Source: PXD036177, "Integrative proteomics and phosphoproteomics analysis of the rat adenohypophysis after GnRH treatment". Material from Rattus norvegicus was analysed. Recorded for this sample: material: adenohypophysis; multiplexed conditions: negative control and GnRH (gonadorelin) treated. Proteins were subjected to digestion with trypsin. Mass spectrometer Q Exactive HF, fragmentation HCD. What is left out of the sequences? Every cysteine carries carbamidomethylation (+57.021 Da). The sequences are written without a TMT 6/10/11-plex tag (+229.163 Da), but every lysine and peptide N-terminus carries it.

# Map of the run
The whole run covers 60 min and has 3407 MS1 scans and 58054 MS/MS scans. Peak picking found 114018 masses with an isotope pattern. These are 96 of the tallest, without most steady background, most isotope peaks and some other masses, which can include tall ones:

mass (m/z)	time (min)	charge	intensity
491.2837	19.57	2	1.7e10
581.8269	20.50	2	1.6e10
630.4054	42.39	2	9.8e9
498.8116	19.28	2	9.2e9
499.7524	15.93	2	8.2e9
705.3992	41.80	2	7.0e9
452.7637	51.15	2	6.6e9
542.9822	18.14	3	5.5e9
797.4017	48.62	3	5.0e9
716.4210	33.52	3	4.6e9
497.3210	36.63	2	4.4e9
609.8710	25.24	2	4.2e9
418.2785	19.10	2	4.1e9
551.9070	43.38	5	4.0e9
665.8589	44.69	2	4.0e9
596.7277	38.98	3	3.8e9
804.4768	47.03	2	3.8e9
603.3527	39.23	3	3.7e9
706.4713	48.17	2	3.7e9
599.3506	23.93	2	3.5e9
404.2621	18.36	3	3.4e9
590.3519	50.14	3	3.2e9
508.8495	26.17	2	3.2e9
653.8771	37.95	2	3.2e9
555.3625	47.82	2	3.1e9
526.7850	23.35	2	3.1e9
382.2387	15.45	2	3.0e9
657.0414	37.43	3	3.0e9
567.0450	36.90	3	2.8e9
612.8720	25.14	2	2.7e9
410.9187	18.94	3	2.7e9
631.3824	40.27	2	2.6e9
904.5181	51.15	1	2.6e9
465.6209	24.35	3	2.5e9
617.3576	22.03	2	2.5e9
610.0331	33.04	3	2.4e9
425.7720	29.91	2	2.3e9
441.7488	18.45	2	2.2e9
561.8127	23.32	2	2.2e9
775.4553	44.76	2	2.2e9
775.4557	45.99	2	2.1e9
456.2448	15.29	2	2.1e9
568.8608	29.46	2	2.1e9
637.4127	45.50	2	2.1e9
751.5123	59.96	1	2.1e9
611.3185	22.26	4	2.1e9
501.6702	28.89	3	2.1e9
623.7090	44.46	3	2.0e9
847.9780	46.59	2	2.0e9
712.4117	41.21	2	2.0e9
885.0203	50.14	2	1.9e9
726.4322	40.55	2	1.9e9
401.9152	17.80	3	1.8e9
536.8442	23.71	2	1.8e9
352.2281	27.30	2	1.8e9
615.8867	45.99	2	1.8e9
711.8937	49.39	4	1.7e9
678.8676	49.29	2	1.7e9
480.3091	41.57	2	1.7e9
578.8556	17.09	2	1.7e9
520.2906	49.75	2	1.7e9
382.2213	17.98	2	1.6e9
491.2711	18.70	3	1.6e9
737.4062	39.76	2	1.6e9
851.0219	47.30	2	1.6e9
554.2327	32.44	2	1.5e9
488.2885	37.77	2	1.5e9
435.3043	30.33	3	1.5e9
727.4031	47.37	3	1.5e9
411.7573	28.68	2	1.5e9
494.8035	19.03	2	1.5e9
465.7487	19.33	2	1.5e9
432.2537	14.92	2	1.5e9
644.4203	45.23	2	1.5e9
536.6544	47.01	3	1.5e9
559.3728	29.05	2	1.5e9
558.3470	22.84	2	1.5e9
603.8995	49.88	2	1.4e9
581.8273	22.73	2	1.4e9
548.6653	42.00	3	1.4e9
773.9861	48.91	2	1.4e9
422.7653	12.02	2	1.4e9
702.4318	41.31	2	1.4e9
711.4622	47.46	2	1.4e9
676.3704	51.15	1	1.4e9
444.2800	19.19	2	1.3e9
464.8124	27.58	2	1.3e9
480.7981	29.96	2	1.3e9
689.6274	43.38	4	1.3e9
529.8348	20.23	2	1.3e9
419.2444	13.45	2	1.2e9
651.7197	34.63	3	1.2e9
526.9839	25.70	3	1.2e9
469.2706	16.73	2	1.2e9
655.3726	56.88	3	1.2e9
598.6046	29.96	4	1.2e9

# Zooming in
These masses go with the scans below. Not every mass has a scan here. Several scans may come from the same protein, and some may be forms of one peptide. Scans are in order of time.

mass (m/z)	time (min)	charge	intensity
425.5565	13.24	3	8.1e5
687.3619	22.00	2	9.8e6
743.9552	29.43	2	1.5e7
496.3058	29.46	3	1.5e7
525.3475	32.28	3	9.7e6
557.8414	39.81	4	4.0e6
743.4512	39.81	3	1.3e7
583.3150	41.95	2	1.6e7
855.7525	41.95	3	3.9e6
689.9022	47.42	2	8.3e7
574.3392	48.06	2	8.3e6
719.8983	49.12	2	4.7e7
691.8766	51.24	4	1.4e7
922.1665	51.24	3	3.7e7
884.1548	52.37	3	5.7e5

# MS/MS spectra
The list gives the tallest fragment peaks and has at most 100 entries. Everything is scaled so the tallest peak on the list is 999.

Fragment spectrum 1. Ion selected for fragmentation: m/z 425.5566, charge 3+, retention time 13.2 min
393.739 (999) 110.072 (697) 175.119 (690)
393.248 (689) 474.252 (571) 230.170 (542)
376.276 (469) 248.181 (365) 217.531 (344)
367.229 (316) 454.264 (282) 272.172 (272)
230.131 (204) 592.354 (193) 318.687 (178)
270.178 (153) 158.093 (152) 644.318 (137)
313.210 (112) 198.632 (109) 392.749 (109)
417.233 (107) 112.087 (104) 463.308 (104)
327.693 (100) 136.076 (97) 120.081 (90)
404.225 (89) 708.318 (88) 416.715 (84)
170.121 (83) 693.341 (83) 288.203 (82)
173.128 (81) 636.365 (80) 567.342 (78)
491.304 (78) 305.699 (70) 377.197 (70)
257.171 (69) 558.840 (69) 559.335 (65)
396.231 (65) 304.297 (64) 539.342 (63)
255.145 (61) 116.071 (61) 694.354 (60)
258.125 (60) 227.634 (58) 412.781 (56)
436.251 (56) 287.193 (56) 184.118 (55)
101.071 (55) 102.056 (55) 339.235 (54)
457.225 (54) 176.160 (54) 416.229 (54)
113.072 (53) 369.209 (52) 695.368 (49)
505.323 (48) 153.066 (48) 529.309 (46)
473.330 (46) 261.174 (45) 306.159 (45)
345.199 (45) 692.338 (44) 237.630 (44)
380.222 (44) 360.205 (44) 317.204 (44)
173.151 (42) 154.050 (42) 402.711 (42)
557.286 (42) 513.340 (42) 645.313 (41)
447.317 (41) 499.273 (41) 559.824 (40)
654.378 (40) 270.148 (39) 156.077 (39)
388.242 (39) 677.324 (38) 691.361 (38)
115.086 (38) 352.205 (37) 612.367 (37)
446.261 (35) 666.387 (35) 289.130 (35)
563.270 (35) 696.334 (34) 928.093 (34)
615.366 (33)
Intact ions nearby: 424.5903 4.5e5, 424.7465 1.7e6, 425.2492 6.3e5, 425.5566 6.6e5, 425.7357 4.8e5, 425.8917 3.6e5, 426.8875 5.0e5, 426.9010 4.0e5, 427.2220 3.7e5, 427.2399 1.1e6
First choice: HSISM(ox)PAMR
Probability: 0.99
Protein: Tumor protein D52 (Tpd52, A0ABK0LBP7)
Peaks accounted for: 110.072 immonium H | 112.087 immonium R-NH3 | 158.093 y1-NH3 | 175.119 y1 | 184.118 b1^2 | 227.634 b2^2 | 230.170 tag ion | 237.630 y4^2 | 289.130 y2-NH3 | 306.159 y2 | 318.687 b4-H2O^2 | 327.693 b4^2 | 339.235 a1 | 367.229 b1 | 377.197 y3 | 404.225 precursor-CH4SO^3 | 436.251 b2-H2O | 454.264 b2 | 457.225 y4-NH3 | 474.252 y4 | 557.286 y5-CH4SO | 567.342 b3 | 636.365 b4-H2O | 644.318 y6-CH4SO | 654.378 b4 | 708.318 y6

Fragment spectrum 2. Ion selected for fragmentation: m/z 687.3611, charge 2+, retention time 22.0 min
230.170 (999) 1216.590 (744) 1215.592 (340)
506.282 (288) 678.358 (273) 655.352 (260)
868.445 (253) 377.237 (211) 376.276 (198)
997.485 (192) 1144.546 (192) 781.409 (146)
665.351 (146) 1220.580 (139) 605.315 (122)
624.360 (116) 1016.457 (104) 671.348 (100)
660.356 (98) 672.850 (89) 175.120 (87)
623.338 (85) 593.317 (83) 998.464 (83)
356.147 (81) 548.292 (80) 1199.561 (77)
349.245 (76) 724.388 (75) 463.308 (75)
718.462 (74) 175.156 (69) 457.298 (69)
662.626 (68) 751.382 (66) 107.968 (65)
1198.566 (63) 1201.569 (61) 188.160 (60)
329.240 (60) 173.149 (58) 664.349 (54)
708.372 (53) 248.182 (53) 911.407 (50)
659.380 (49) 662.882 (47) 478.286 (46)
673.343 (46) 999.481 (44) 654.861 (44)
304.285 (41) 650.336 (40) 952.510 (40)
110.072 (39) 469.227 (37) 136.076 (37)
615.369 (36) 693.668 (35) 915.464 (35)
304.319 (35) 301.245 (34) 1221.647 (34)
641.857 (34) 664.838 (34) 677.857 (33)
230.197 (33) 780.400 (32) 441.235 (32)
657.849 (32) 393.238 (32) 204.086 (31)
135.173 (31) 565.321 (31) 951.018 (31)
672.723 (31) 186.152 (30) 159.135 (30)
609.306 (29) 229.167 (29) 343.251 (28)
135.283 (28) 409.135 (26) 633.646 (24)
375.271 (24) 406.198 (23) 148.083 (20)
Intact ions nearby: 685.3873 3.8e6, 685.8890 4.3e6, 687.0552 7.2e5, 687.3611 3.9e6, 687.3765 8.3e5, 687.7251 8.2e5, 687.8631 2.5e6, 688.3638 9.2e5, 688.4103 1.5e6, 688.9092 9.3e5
First choice: FESGTCSK
Probability: 0.99
Protein: Epithelial splicing regulatory protein 1 (Esrp1, B2RYD2)
Peaks accounted for: 230.170 tag ion | 349.245 a1 | 376.276 y1 | 377.237 b1 | 463.308 y2 | 478.286 a2 | 506.282 b2 | 565.321 a3 | 593.317 b3 | 623.338 y3 | 650.336 b4 | 678.358 precursor-H2O^2 | 724.388 y4 | 751.382 b5 | 781.409 y5 | 868.445 y6 | 911.407 b6 | 997.485 y7

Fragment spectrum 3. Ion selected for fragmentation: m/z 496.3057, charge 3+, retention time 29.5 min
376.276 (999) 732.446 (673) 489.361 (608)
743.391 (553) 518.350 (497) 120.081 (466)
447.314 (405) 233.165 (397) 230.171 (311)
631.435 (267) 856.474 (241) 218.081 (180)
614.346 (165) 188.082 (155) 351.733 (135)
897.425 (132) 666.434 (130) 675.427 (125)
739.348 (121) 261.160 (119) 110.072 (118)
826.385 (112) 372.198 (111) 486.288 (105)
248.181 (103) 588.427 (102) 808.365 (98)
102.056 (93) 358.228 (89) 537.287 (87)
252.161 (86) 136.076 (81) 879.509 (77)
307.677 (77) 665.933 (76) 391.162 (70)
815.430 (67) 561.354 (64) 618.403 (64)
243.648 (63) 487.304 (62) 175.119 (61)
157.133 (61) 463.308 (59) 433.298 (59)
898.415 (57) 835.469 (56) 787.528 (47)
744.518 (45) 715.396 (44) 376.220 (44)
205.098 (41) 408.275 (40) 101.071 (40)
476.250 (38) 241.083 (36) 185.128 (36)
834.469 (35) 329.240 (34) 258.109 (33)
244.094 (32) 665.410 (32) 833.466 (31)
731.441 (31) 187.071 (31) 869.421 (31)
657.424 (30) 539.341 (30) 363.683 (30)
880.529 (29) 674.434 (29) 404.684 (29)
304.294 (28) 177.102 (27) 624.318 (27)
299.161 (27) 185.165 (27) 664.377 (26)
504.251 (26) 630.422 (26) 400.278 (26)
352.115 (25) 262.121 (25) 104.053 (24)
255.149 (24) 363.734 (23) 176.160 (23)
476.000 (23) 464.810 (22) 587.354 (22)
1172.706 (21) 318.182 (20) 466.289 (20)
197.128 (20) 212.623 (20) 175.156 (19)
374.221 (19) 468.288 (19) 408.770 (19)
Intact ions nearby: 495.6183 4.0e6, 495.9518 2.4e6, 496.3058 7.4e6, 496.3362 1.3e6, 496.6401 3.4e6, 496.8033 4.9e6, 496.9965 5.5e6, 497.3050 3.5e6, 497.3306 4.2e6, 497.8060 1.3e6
First choice: QQQEILAAK
Probability: 0.99
Protein: COP9 signalosome complex subunit 5 (Cops5, F7EUU4)
Peaks accounted for: 101.071 immonium Q | 102.056 immonium E | 230.171 tag ion | 358.228 b1 | 376.276 y1 | 447.314 y2 | 486.288 b2 | 518.350 y3 | 614.346 b3 | 631.435 y4 | 715.396 a4 | 743.391 b4 | 744.518 y5 | 856.474 b5

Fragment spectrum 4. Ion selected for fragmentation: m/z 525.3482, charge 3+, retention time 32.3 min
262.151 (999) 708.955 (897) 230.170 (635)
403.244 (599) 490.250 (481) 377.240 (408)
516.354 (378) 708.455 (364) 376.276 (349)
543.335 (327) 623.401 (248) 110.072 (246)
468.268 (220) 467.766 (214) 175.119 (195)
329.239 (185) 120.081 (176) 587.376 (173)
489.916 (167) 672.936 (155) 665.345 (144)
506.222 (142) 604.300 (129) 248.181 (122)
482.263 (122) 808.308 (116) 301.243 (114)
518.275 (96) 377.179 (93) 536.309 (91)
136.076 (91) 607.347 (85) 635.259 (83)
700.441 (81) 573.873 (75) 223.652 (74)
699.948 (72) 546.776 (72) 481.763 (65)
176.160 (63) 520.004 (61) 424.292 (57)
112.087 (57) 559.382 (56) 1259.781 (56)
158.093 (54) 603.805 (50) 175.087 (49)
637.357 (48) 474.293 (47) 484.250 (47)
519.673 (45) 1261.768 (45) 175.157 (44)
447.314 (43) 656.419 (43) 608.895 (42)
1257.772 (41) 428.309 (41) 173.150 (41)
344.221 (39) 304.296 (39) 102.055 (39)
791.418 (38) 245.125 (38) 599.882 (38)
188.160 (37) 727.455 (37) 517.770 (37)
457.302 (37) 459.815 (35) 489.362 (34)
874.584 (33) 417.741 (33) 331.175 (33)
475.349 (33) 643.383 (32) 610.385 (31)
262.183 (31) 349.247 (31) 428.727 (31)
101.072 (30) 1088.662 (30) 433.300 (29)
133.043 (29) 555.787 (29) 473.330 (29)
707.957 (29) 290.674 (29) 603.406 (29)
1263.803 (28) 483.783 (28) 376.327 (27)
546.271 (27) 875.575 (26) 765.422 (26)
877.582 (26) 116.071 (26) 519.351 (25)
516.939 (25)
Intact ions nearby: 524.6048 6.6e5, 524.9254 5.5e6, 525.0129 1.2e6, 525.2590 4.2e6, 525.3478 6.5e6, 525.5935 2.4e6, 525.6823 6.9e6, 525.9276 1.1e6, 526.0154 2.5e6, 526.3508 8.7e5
First choice: VVDLANKK
Probability: 0.99
Protein: Epithelial splicing regulatory protein 1 (Esrp1, B2RYD2)
Peaks accounted for: 230.170 tag ion | 301.243 a1 | 329.239 b1 | 376.276 y1 | 424.292 y3^2 | 428.309 b2 | 459.815 y4^2 | 516.354 y5^2 | 519.673 precursor-NH3^3 | 520.004 precursor-NH3^3 isotope | 543.335 b3 | 599.882 b7^2 | 623.401 y7^2 | 656.419 b4 | 727.455 b5

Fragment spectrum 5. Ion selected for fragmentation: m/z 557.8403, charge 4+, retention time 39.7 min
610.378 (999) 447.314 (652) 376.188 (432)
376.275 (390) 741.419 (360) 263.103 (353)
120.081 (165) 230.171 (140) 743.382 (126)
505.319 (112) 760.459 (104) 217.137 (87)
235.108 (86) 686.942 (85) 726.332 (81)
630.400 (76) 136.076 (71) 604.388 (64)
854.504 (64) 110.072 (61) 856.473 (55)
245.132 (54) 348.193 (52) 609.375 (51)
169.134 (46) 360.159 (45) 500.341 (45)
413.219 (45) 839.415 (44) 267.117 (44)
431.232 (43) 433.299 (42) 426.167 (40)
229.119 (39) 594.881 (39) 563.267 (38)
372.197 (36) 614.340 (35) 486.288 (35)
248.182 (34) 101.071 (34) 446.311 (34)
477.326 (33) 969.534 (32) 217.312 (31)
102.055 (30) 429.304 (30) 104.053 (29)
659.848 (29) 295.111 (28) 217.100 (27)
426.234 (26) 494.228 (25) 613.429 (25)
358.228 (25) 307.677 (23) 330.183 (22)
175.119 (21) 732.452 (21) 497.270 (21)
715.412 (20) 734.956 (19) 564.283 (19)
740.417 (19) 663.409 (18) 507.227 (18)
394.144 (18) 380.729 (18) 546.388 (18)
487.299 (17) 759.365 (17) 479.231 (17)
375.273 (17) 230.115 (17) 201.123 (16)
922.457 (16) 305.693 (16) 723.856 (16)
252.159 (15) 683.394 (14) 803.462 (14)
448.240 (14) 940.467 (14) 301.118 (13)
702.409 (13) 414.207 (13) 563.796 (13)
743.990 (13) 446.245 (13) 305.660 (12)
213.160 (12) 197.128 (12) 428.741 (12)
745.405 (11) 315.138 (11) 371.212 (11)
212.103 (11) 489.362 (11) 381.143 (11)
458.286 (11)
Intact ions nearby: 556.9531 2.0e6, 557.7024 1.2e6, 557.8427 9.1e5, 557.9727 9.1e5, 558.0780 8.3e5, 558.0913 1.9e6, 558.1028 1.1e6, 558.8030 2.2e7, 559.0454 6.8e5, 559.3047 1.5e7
Compared with scan 3, this peptide measures about 741.44 Da heavier. Shared peaks include scan 3's b1, b2, b3, b4, b5 and y1.
First choice: QQQEILAAKPWTK
Probability: 0.99
Protein: COP9 signalosome complex subunit 5 (Cops5, F7EUU4)
Peaks accounted for: 101.071 immonium Q | 102.055 immonium E | 230.171 tag ion | 358.228 b1 | 376.275 y1 | 380.729 y4^2 | 458.286 y8^3 | 477.326 y2 | 486.288 b2 | 594.881 y6^2 | 614.340 b3 | 630.400 y7^2 | 663.409 y3 | 686.942 y8^2 | 734.956 b9^2 | 743.382 b4 | 760.459 y4 | 856.473 b5

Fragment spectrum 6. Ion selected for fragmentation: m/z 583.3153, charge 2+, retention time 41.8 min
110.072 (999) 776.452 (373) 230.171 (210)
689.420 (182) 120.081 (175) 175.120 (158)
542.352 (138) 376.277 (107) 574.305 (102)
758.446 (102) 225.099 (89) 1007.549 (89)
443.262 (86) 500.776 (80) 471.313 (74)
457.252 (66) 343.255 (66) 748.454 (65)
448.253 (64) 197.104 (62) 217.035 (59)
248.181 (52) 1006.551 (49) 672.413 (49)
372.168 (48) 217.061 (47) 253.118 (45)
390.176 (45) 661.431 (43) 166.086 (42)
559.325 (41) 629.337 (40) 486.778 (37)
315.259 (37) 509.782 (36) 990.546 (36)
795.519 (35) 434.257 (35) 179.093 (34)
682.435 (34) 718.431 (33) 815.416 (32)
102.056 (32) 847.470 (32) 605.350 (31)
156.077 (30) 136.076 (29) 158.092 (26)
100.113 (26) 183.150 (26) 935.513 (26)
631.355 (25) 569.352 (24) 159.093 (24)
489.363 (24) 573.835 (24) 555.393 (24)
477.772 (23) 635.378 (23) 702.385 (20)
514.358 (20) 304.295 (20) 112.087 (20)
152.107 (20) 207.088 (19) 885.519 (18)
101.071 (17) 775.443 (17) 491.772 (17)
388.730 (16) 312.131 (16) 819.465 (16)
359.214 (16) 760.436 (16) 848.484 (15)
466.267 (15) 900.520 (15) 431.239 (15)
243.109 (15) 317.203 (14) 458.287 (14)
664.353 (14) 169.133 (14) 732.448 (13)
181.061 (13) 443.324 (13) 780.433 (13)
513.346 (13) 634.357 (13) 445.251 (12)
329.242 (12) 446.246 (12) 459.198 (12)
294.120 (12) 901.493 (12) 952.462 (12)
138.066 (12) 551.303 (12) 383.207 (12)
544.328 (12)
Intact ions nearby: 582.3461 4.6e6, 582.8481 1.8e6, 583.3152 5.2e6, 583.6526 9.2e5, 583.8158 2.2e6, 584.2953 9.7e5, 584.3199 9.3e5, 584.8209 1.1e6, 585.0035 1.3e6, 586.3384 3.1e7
First choice: LQAFSHSF
Probability: 0.99
Protein: Tumor protein D52 (Tpd52, A0ABK0LBP7)
Peaks accounted for: 101.071 immonium Q | 110.072 immonium H | 120.081 immonium F | 166.086 y1 | 197.104 internal-SH-CO | 207.088 internal-SH-H2O | 225.099 internal-SH | 230.171 tag ion | 253.118 y2 | 294.120 internal-SHS-H2O | 312.131 internal-SHS | 315.259 a1 | 343.255 b1 | 372.168 y3-H2O | 390.176 y3 | 443.324 a2 | 448.253 b6-H2O^2 | 459.198 y4-H2O | 471.313 b2 | 491.772 b7-H2O^2 | 500.776 b7^2 | 514.358 a3 | 542.352 b3 | 574.305 precursor-H2O^2 | 689.420 b4 | 748.454 a5 | 758.446 b5-H2O | 776.452 b5

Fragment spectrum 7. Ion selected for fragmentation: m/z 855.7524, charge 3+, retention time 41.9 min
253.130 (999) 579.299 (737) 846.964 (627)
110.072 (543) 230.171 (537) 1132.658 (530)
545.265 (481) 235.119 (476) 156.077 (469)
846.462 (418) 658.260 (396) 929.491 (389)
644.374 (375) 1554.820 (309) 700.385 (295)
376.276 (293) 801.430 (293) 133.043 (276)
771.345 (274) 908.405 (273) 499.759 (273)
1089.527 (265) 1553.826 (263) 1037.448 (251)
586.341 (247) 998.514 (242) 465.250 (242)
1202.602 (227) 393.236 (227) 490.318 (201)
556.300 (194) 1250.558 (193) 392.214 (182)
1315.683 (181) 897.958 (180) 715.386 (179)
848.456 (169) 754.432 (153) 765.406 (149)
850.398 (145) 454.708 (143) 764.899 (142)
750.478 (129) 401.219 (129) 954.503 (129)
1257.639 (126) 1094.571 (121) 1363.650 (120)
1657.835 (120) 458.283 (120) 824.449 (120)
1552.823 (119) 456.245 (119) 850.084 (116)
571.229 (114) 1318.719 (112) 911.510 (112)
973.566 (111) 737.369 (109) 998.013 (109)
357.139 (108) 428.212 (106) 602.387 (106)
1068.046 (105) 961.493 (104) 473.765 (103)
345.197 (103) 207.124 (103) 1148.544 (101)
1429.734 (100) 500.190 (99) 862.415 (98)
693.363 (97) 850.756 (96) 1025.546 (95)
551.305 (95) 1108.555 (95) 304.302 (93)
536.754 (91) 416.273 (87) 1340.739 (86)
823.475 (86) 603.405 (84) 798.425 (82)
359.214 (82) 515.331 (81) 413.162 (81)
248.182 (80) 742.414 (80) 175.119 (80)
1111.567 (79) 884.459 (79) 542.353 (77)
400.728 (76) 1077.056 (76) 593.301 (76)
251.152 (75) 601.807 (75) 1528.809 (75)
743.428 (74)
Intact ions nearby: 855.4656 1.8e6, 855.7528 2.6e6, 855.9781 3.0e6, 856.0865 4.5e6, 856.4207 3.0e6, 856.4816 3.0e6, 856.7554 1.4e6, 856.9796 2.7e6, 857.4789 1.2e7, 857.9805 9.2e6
First choice: DIQNTQCLLNVEHLSASCPH
Probability: 0.99
Protein: Staphylococcal nuclease domain-containing protein 1 (Snd1, Q66X93)
Peaks accounted for: 110.072 immonium H | 133.043 immonium C(cam) | 156.077 y1 | 230.171 tag ion | 235.119 y2-H2O | 253.130 y2 | 345.197 b1 | 413.162 y3 | 454.708 y8^2 | 456.245 internal-LNVE | 458.283 b2 | 500.190 y4 | 571.229 y5 | 586.341 b3 | 658.260 y6 | 700.385 b4 | 771.345 y7 | 801.430 b5 | 850.084 precursor-NH3^3 | 897.958 b13^2 | 908.405 y8 | 929.491 b6 | 954.503 b14^2 | 998.013 b15^2 | 998.514 b15^2 isotope | 1037.448 y9 | 1068.046 b17-H2O^2 | 1077.056 b17^2 | 1089.527 b7 | 1148.544 b18-NH3^2 | 1202.602 b8 | 1250.558 y11 | 1315.683 b9 | 1363.650 y12 | 1429.734 b10 | 1528.809 b11 | 1657.835 b12

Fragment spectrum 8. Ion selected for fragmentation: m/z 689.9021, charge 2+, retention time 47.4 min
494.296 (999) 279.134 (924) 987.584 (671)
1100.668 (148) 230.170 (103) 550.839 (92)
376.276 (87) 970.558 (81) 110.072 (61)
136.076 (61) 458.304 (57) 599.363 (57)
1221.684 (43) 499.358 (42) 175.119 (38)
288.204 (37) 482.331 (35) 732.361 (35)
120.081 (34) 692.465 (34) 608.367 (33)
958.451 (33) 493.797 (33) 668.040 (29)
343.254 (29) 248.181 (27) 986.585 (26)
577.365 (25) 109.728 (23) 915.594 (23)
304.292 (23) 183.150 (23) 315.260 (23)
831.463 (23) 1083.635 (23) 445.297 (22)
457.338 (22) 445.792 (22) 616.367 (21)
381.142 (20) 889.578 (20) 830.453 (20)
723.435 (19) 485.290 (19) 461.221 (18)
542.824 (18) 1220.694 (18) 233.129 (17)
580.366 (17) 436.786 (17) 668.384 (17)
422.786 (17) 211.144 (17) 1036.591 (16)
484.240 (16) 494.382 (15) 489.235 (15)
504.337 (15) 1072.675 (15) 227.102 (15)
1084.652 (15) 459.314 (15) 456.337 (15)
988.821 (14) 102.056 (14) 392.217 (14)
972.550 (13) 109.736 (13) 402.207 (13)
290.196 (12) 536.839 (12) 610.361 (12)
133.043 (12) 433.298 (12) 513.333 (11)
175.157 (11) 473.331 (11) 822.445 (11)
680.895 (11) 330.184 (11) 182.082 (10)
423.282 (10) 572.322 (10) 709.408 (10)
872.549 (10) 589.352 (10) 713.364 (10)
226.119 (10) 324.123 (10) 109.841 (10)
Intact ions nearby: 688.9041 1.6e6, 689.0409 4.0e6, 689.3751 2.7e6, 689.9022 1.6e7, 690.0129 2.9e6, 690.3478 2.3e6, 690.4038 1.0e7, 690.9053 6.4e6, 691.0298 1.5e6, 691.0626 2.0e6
First choice: LRPLYDIPY
Probability: 0.98
Protein: Staphylococcal nuclease domain-containing protein 1 (Snd1, Q66X93)
Peaks accounted for: 136.076 immonium Y | 182.082 y1 | 183.150 internal-PL-CO | 211.144 internal-PL | 230.170 tag ion | 279.134 y2 | 315.260 a1 | 343.254 b1 | 392.217 y3 | 436.786 b5^2 | 482.331 b2-NH3 | 485.290 b6-H2O^2 | 489.235 y4-H2O | 494.296 b6^2 | 499.358 b2 | 550.839 b7^2 | 599.363 b8^2 | 680.895 precursor-H2O^2 | 692.465 b4-NH3 | 872.549 b5 | 970.558 b6-NH3 | 987.584 b6 | 1072.675 a7 | 1083.635 b7-NH3 | 1100.668 b7

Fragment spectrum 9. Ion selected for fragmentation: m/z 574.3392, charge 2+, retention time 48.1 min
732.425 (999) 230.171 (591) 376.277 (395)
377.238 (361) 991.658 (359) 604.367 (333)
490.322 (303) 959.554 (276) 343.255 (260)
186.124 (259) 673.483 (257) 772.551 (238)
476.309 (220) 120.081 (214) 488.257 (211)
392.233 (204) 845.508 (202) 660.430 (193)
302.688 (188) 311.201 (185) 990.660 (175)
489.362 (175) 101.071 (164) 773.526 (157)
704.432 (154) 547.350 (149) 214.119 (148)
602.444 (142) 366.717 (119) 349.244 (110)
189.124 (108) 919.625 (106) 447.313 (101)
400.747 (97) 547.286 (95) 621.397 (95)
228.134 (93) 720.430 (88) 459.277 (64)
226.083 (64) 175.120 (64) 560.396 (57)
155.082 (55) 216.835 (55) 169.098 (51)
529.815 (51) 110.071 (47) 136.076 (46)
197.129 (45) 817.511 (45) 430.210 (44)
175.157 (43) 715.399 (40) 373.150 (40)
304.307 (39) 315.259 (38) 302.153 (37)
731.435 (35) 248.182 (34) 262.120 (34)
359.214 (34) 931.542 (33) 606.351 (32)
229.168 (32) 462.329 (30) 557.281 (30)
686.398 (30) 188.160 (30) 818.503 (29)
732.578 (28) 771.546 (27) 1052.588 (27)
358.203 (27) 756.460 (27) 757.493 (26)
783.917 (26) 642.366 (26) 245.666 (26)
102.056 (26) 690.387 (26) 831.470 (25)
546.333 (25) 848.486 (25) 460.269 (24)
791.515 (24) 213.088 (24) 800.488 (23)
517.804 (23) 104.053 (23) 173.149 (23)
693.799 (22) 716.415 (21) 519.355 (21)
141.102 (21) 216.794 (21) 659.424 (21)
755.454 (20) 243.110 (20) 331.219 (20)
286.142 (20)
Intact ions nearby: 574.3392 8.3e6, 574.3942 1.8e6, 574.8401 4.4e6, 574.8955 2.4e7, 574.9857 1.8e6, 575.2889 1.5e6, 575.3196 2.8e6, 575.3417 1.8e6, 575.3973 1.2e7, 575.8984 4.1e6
First choice: LFNQINVA
Probability: 0.95
Protein: COP9 signalosome complex subunit 5 (Cops5, F7EUU4)
Peaks accounted for: 101.071 immonium Q | 120.081 immonium F | 189.124 y2 | 230.171 tag ion | 286.142 y3-NH3 | 315.259 a1 | 343.255 b1 | 462.329 a2 | 490.322 b2 | 604.367 b3 | 704.432 a4 | 715.399 b4-NH3 | 732.425 b4 | 817.511 a5 | 845.508 b5 | 959.554 b6

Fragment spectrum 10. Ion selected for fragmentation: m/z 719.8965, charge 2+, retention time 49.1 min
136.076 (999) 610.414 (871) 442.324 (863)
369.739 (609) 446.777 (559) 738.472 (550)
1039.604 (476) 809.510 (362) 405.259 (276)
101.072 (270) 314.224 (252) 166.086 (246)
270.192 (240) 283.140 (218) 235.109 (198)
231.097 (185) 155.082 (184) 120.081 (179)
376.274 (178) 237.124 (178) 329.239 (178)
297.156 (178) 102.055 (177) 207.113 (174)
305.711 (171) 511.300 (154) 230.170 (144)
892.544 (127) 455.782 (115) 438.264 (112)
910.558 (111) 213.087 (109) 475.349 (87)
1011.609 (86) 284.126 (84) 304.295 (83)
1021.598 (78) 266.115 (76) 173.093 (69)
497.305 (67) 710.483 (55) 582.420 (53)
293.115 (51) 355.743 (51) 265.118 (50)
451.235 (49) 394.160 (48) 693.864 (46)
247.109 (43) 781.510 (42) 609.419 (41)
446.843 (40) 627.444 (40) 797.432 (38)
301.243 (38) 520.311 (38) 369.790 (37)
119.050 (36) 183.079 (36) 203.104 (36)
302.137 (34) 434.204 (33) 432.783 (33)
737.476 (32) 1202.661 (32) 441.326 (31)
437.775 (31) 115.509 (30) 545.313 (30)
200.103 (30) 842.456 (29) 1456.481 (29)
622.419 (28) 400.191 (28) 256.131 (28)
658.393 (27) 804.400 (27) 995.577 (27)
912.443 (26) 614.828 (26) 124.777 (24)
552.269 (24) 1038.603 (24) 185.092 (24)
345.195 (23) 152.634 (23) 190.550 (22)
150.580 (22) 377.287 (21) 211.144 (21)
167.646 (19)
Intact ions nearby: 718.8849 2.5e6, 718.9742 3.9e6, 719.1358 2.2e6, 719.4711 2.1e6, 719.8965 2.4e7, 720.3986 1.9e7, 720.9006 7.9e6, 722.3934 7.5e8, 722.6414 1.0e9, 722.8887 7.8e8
First choice: VLPAQATEYAF
Probability: 0.99
Protein: Staphylococcal nuclease domain-containing protein 1 (Snd1, Q66X93)
Peaks accounted for: 101.072 immonium Q | 102.055 immonium E | 120.081 immonium F | 136.076 immonium Y | 155.082 internal-AT-H2O | 166.086 y1 | 173.093 internal-AT | 200.103 internal-AQ | 203.104 internal-TE-CO | 207.113 internal-YA-CO | 211.144 internal-LP | 213.087 internal-TE-H2O | 230.170 tag ion | 231.097 internal-TE | 235.109 internal-YA | 237.124 y2 | 265.118 internal-EY-CO | 284.126 internal-ATE-H2O | 293.115 internal-EY | 297.156 internal-PAQ | 301.243 a1 | 302.137 internal-ATE | 329.239 b1 | 394.160 internal-TEY | 400.191 y3 | 442.324 b2 | 582.420 a4 | 610.414 b4 | 710.483 a5 | 738.472 b5 | 781.510 a6 | 809.510 b6 | 892.544 b7-H2O | 910.558 b7 | 1011.609 a8 | 1021.598 b8-H2O | 1039.604 b8 | 1202.661 b9

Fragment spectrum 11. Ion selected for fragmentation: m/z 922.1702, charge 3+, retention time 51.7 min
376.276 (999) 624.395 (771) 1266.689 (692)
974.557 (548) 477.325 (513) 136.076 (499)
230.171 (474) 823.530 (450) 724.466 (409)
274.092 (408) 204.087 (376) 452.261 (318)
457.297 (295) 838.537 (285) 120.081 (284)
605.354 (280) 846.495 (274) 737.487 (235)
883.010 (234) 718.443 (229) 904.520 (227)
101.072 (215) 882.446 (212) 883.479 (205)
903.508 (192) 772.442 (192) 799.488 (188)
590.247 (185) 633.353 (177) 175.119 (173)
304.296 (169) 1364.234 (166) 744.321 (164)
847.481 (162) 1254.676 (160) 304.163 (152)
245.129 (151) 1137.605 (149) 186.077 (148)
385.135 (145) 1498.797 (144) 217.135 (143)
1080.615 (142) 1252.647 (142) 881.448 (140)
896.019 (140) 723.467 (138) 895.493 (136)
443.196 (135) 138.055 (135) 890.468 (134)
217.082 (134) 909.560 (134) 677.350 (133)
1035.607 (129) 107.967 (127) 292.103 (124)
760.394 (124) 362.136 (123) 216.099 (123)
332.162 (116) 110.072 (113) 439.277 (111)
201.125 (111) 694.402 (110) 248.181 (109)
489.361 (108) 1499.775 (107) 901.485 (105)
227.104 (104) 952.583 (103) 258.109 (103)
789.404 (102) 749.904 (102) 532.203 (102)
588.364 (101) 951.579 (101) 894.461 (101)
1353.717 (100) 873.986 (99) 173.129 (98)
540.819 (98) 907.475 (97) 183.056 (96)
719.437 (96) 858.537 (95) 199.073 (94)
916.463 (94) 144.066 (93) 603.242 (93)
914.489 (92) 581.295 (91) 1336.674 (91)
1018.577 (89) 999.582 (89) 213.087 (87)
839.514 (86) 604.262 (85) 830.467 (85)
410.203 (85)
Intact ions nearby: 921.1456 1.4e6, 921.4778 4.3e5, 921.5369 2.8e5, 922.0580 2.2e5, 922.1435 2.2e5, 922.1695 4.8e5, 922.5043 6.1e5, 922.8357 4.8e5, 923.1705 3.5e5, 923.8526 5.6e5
First choice: NLPGLVQEGEPFSEEATLFTK
Probability: 0.99
Protein: Staphylococcal nuclease domain-containing protein 1 (Snd1, Q66X93)
Peaks accounted for: 101.072 immonium Q | 120.081 immonium F | 230.171 tag ion | 332.162 internal-PFS | 376.276 y1 | 457.297 b2 | 477.325 y2 | 590.247 internal-PFSEE | 624.395 y3 | 724.466 b5 | 737.487 y4 | 749.904 y11^2 | 823.530 b6 | 838.537 y5 | 909.560 y6 | 951.579 b7 | 952.583 b7 isotope | 1080.615 b8 | 1254.676 y9 | 1266.689 b10 | 1498.797 y11

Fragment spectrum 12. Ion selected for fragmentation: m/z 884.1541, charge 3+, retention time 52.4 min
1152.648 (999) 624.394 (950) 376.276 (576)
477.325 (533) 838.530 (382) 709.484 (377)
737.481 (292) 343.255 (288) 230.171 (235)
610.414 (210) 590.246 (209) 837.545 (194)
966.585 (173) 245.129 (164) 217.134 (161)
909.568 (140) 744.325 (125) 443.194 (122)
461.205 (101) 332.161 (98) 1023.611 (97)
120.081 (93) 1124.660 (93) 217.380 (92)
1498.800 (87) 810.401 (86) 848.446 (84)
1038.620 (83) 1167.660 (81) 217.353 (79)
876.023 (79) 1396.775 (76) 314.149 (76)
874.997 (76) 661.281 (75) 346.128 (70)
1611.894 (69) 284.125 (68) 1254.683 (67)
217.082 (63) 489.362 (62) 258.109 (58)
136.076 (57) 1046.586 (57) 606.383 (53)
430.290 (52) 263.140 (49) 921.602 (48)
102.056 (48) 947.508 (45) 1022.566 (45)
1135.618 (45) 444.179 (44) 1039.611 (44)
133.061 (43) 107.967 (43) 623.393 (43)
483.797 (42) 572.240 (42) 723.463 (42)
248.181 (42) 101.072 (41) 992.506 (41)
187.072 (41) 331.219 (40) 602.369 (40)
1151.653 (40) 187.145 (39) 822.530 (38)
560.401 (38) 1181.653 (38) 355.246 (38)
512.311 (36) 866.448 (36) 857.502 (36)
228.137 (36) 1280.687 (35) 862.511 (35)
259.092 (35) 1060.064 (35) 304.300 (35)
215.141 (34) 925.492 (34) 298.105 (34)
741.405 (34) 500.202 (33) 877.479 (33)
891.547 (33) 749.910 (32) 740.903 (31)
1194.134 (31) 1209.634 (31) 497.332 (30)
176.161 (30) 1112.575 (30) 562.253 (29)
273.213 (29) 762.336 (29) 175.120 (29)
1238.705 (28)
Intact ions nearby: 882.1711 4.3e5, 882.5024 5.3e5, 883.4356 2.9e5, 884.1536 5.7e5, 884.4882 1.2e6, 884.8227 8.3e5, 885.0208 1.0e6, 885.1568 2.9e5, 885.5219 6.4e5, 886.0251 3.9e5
Relative to scan 11, the neutral mass is about 114.05 Da lighter. Shared peaks include that scan's y2, y3, y4, y5, y6, y9, y11 and y11^2. Shifted by that mass: scan 11's b2 to 343.255 (b1 here), b5 to 610.414 (b4 here), b6 to 709.484 (b5 here), b7 to 837.545 (b6 here), b8 to 966.585 (b7 here).
First choice: LPGLVQEGEPFSEEATLFTK
Probability: 0.99
Protein: Staphylococcal nuclease domain-containing protein 1 (Snd1, Q66X93)
Peaks accounted for: 101.072 immonium Q | 102.056 immonium E | 120.081 immonium F | 187.072 internal-EG | 187.145 internal-TL-CO | 215.141 internal-TL | 217.082 internal-SE | 217.134 internal-PF-CO | 228.137 internal-VQ | 230.171 tag ion | 245.129 internal-PF | 258.109 internal-QE | 259.092 internal-EE | 284.125 internal-GEP | 314.149 internal-PFS-H2O | 332.161 internal-PFS | 343.255 b1 | 346.128 internal-SEE | 376.276 y1 | 461.205 internal-EPFS | 477.325 y2 | 497.332 b3 | 590.246 internal-PFSEE | 606.383 y3-H2O | 610.414 b4 | 624.394 y3 | 661.281 internal-PFSEEA | 709.484 b5 | 737.481 y4 | 740.903 y11-H2O^2 | 741.405 y11-H2O^2 isotope | 749.910 y11^2 | 837.545 b6 | 838.530 y5 | 891.547 y6-H2O | 909.568 y6 | 966.585 b7 | 1023.611 b8 | 1038.620 y7 | 1124.660 a9 | 1135.618 b9-NH3 | 1152.648 b9 | 1167.660 y8 | 1254.683 y9 | 1396.775 b11 | 1498.800 y11

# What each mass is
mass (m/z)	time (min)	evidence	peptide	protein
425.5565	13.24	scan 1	HSISM(ox)PAMR	Tpd52
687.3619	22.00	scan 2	FESGTCSK	Esrp1
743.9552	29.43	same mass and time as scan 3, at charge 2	QQQEILAAK	Cops5
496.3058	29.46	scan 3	QQQEILAAK	Cops5
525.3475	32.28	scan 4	VVDLANKK	Esrp1
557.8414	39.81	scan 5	QQQEILAAKPWTK	Cops5
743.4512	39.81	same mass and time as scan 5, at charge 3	QQQEILAAKPWTK	Cops5
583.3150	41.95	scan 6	LQAFSHSF	Tpd52
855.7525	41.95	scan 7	DIQNTQCLLNVEHLSASCPH	Snd1
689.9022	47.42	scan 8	LRPLYDIPY	Snd1
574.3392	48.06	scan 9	LFNQINVA	Cops5
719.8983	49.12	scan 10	VLPAQATEYAF	Snd1
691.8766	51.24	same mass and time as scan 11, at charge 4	NLPGLVQEGEPFSEEATLFTK	Snd1
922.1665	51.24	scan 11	NLPGLVQEGEPFSEEATLFTK	Snd1
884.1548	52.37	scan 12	LPGLVQEGEPFSEEATLFTK	Snd1

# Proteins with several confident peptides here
- Scans 1 and 6: 2 peptides of Tumor protein D52 (Tpd52, A0ABK0LBP7). These scans cover residues 268-275 and 282-290 of its 346 residues.
- Scans 2 and 4: 2 peptides of Epithelial splicing regulatory protein 1 (Esrp1, B2RYD2). These scans cover residues 37-44 and 210-217 of its 677 residues.
- Scans 3, 5 and 9: 3 peptides of COP9 signalosome complex subunit 5 (Cops5, F7EUU4). These scans cover residues 90-102 and 382-389 of its 389 residues.
- Scans 7, 8, 10, 11 and 12: 5 peptides of Staphylococcal nuclease domain-containing protein 1 (Snd1, Q66X93). These scans cover residues 389-397, 565-585, 787-797 and 819-838 of its 909 residues.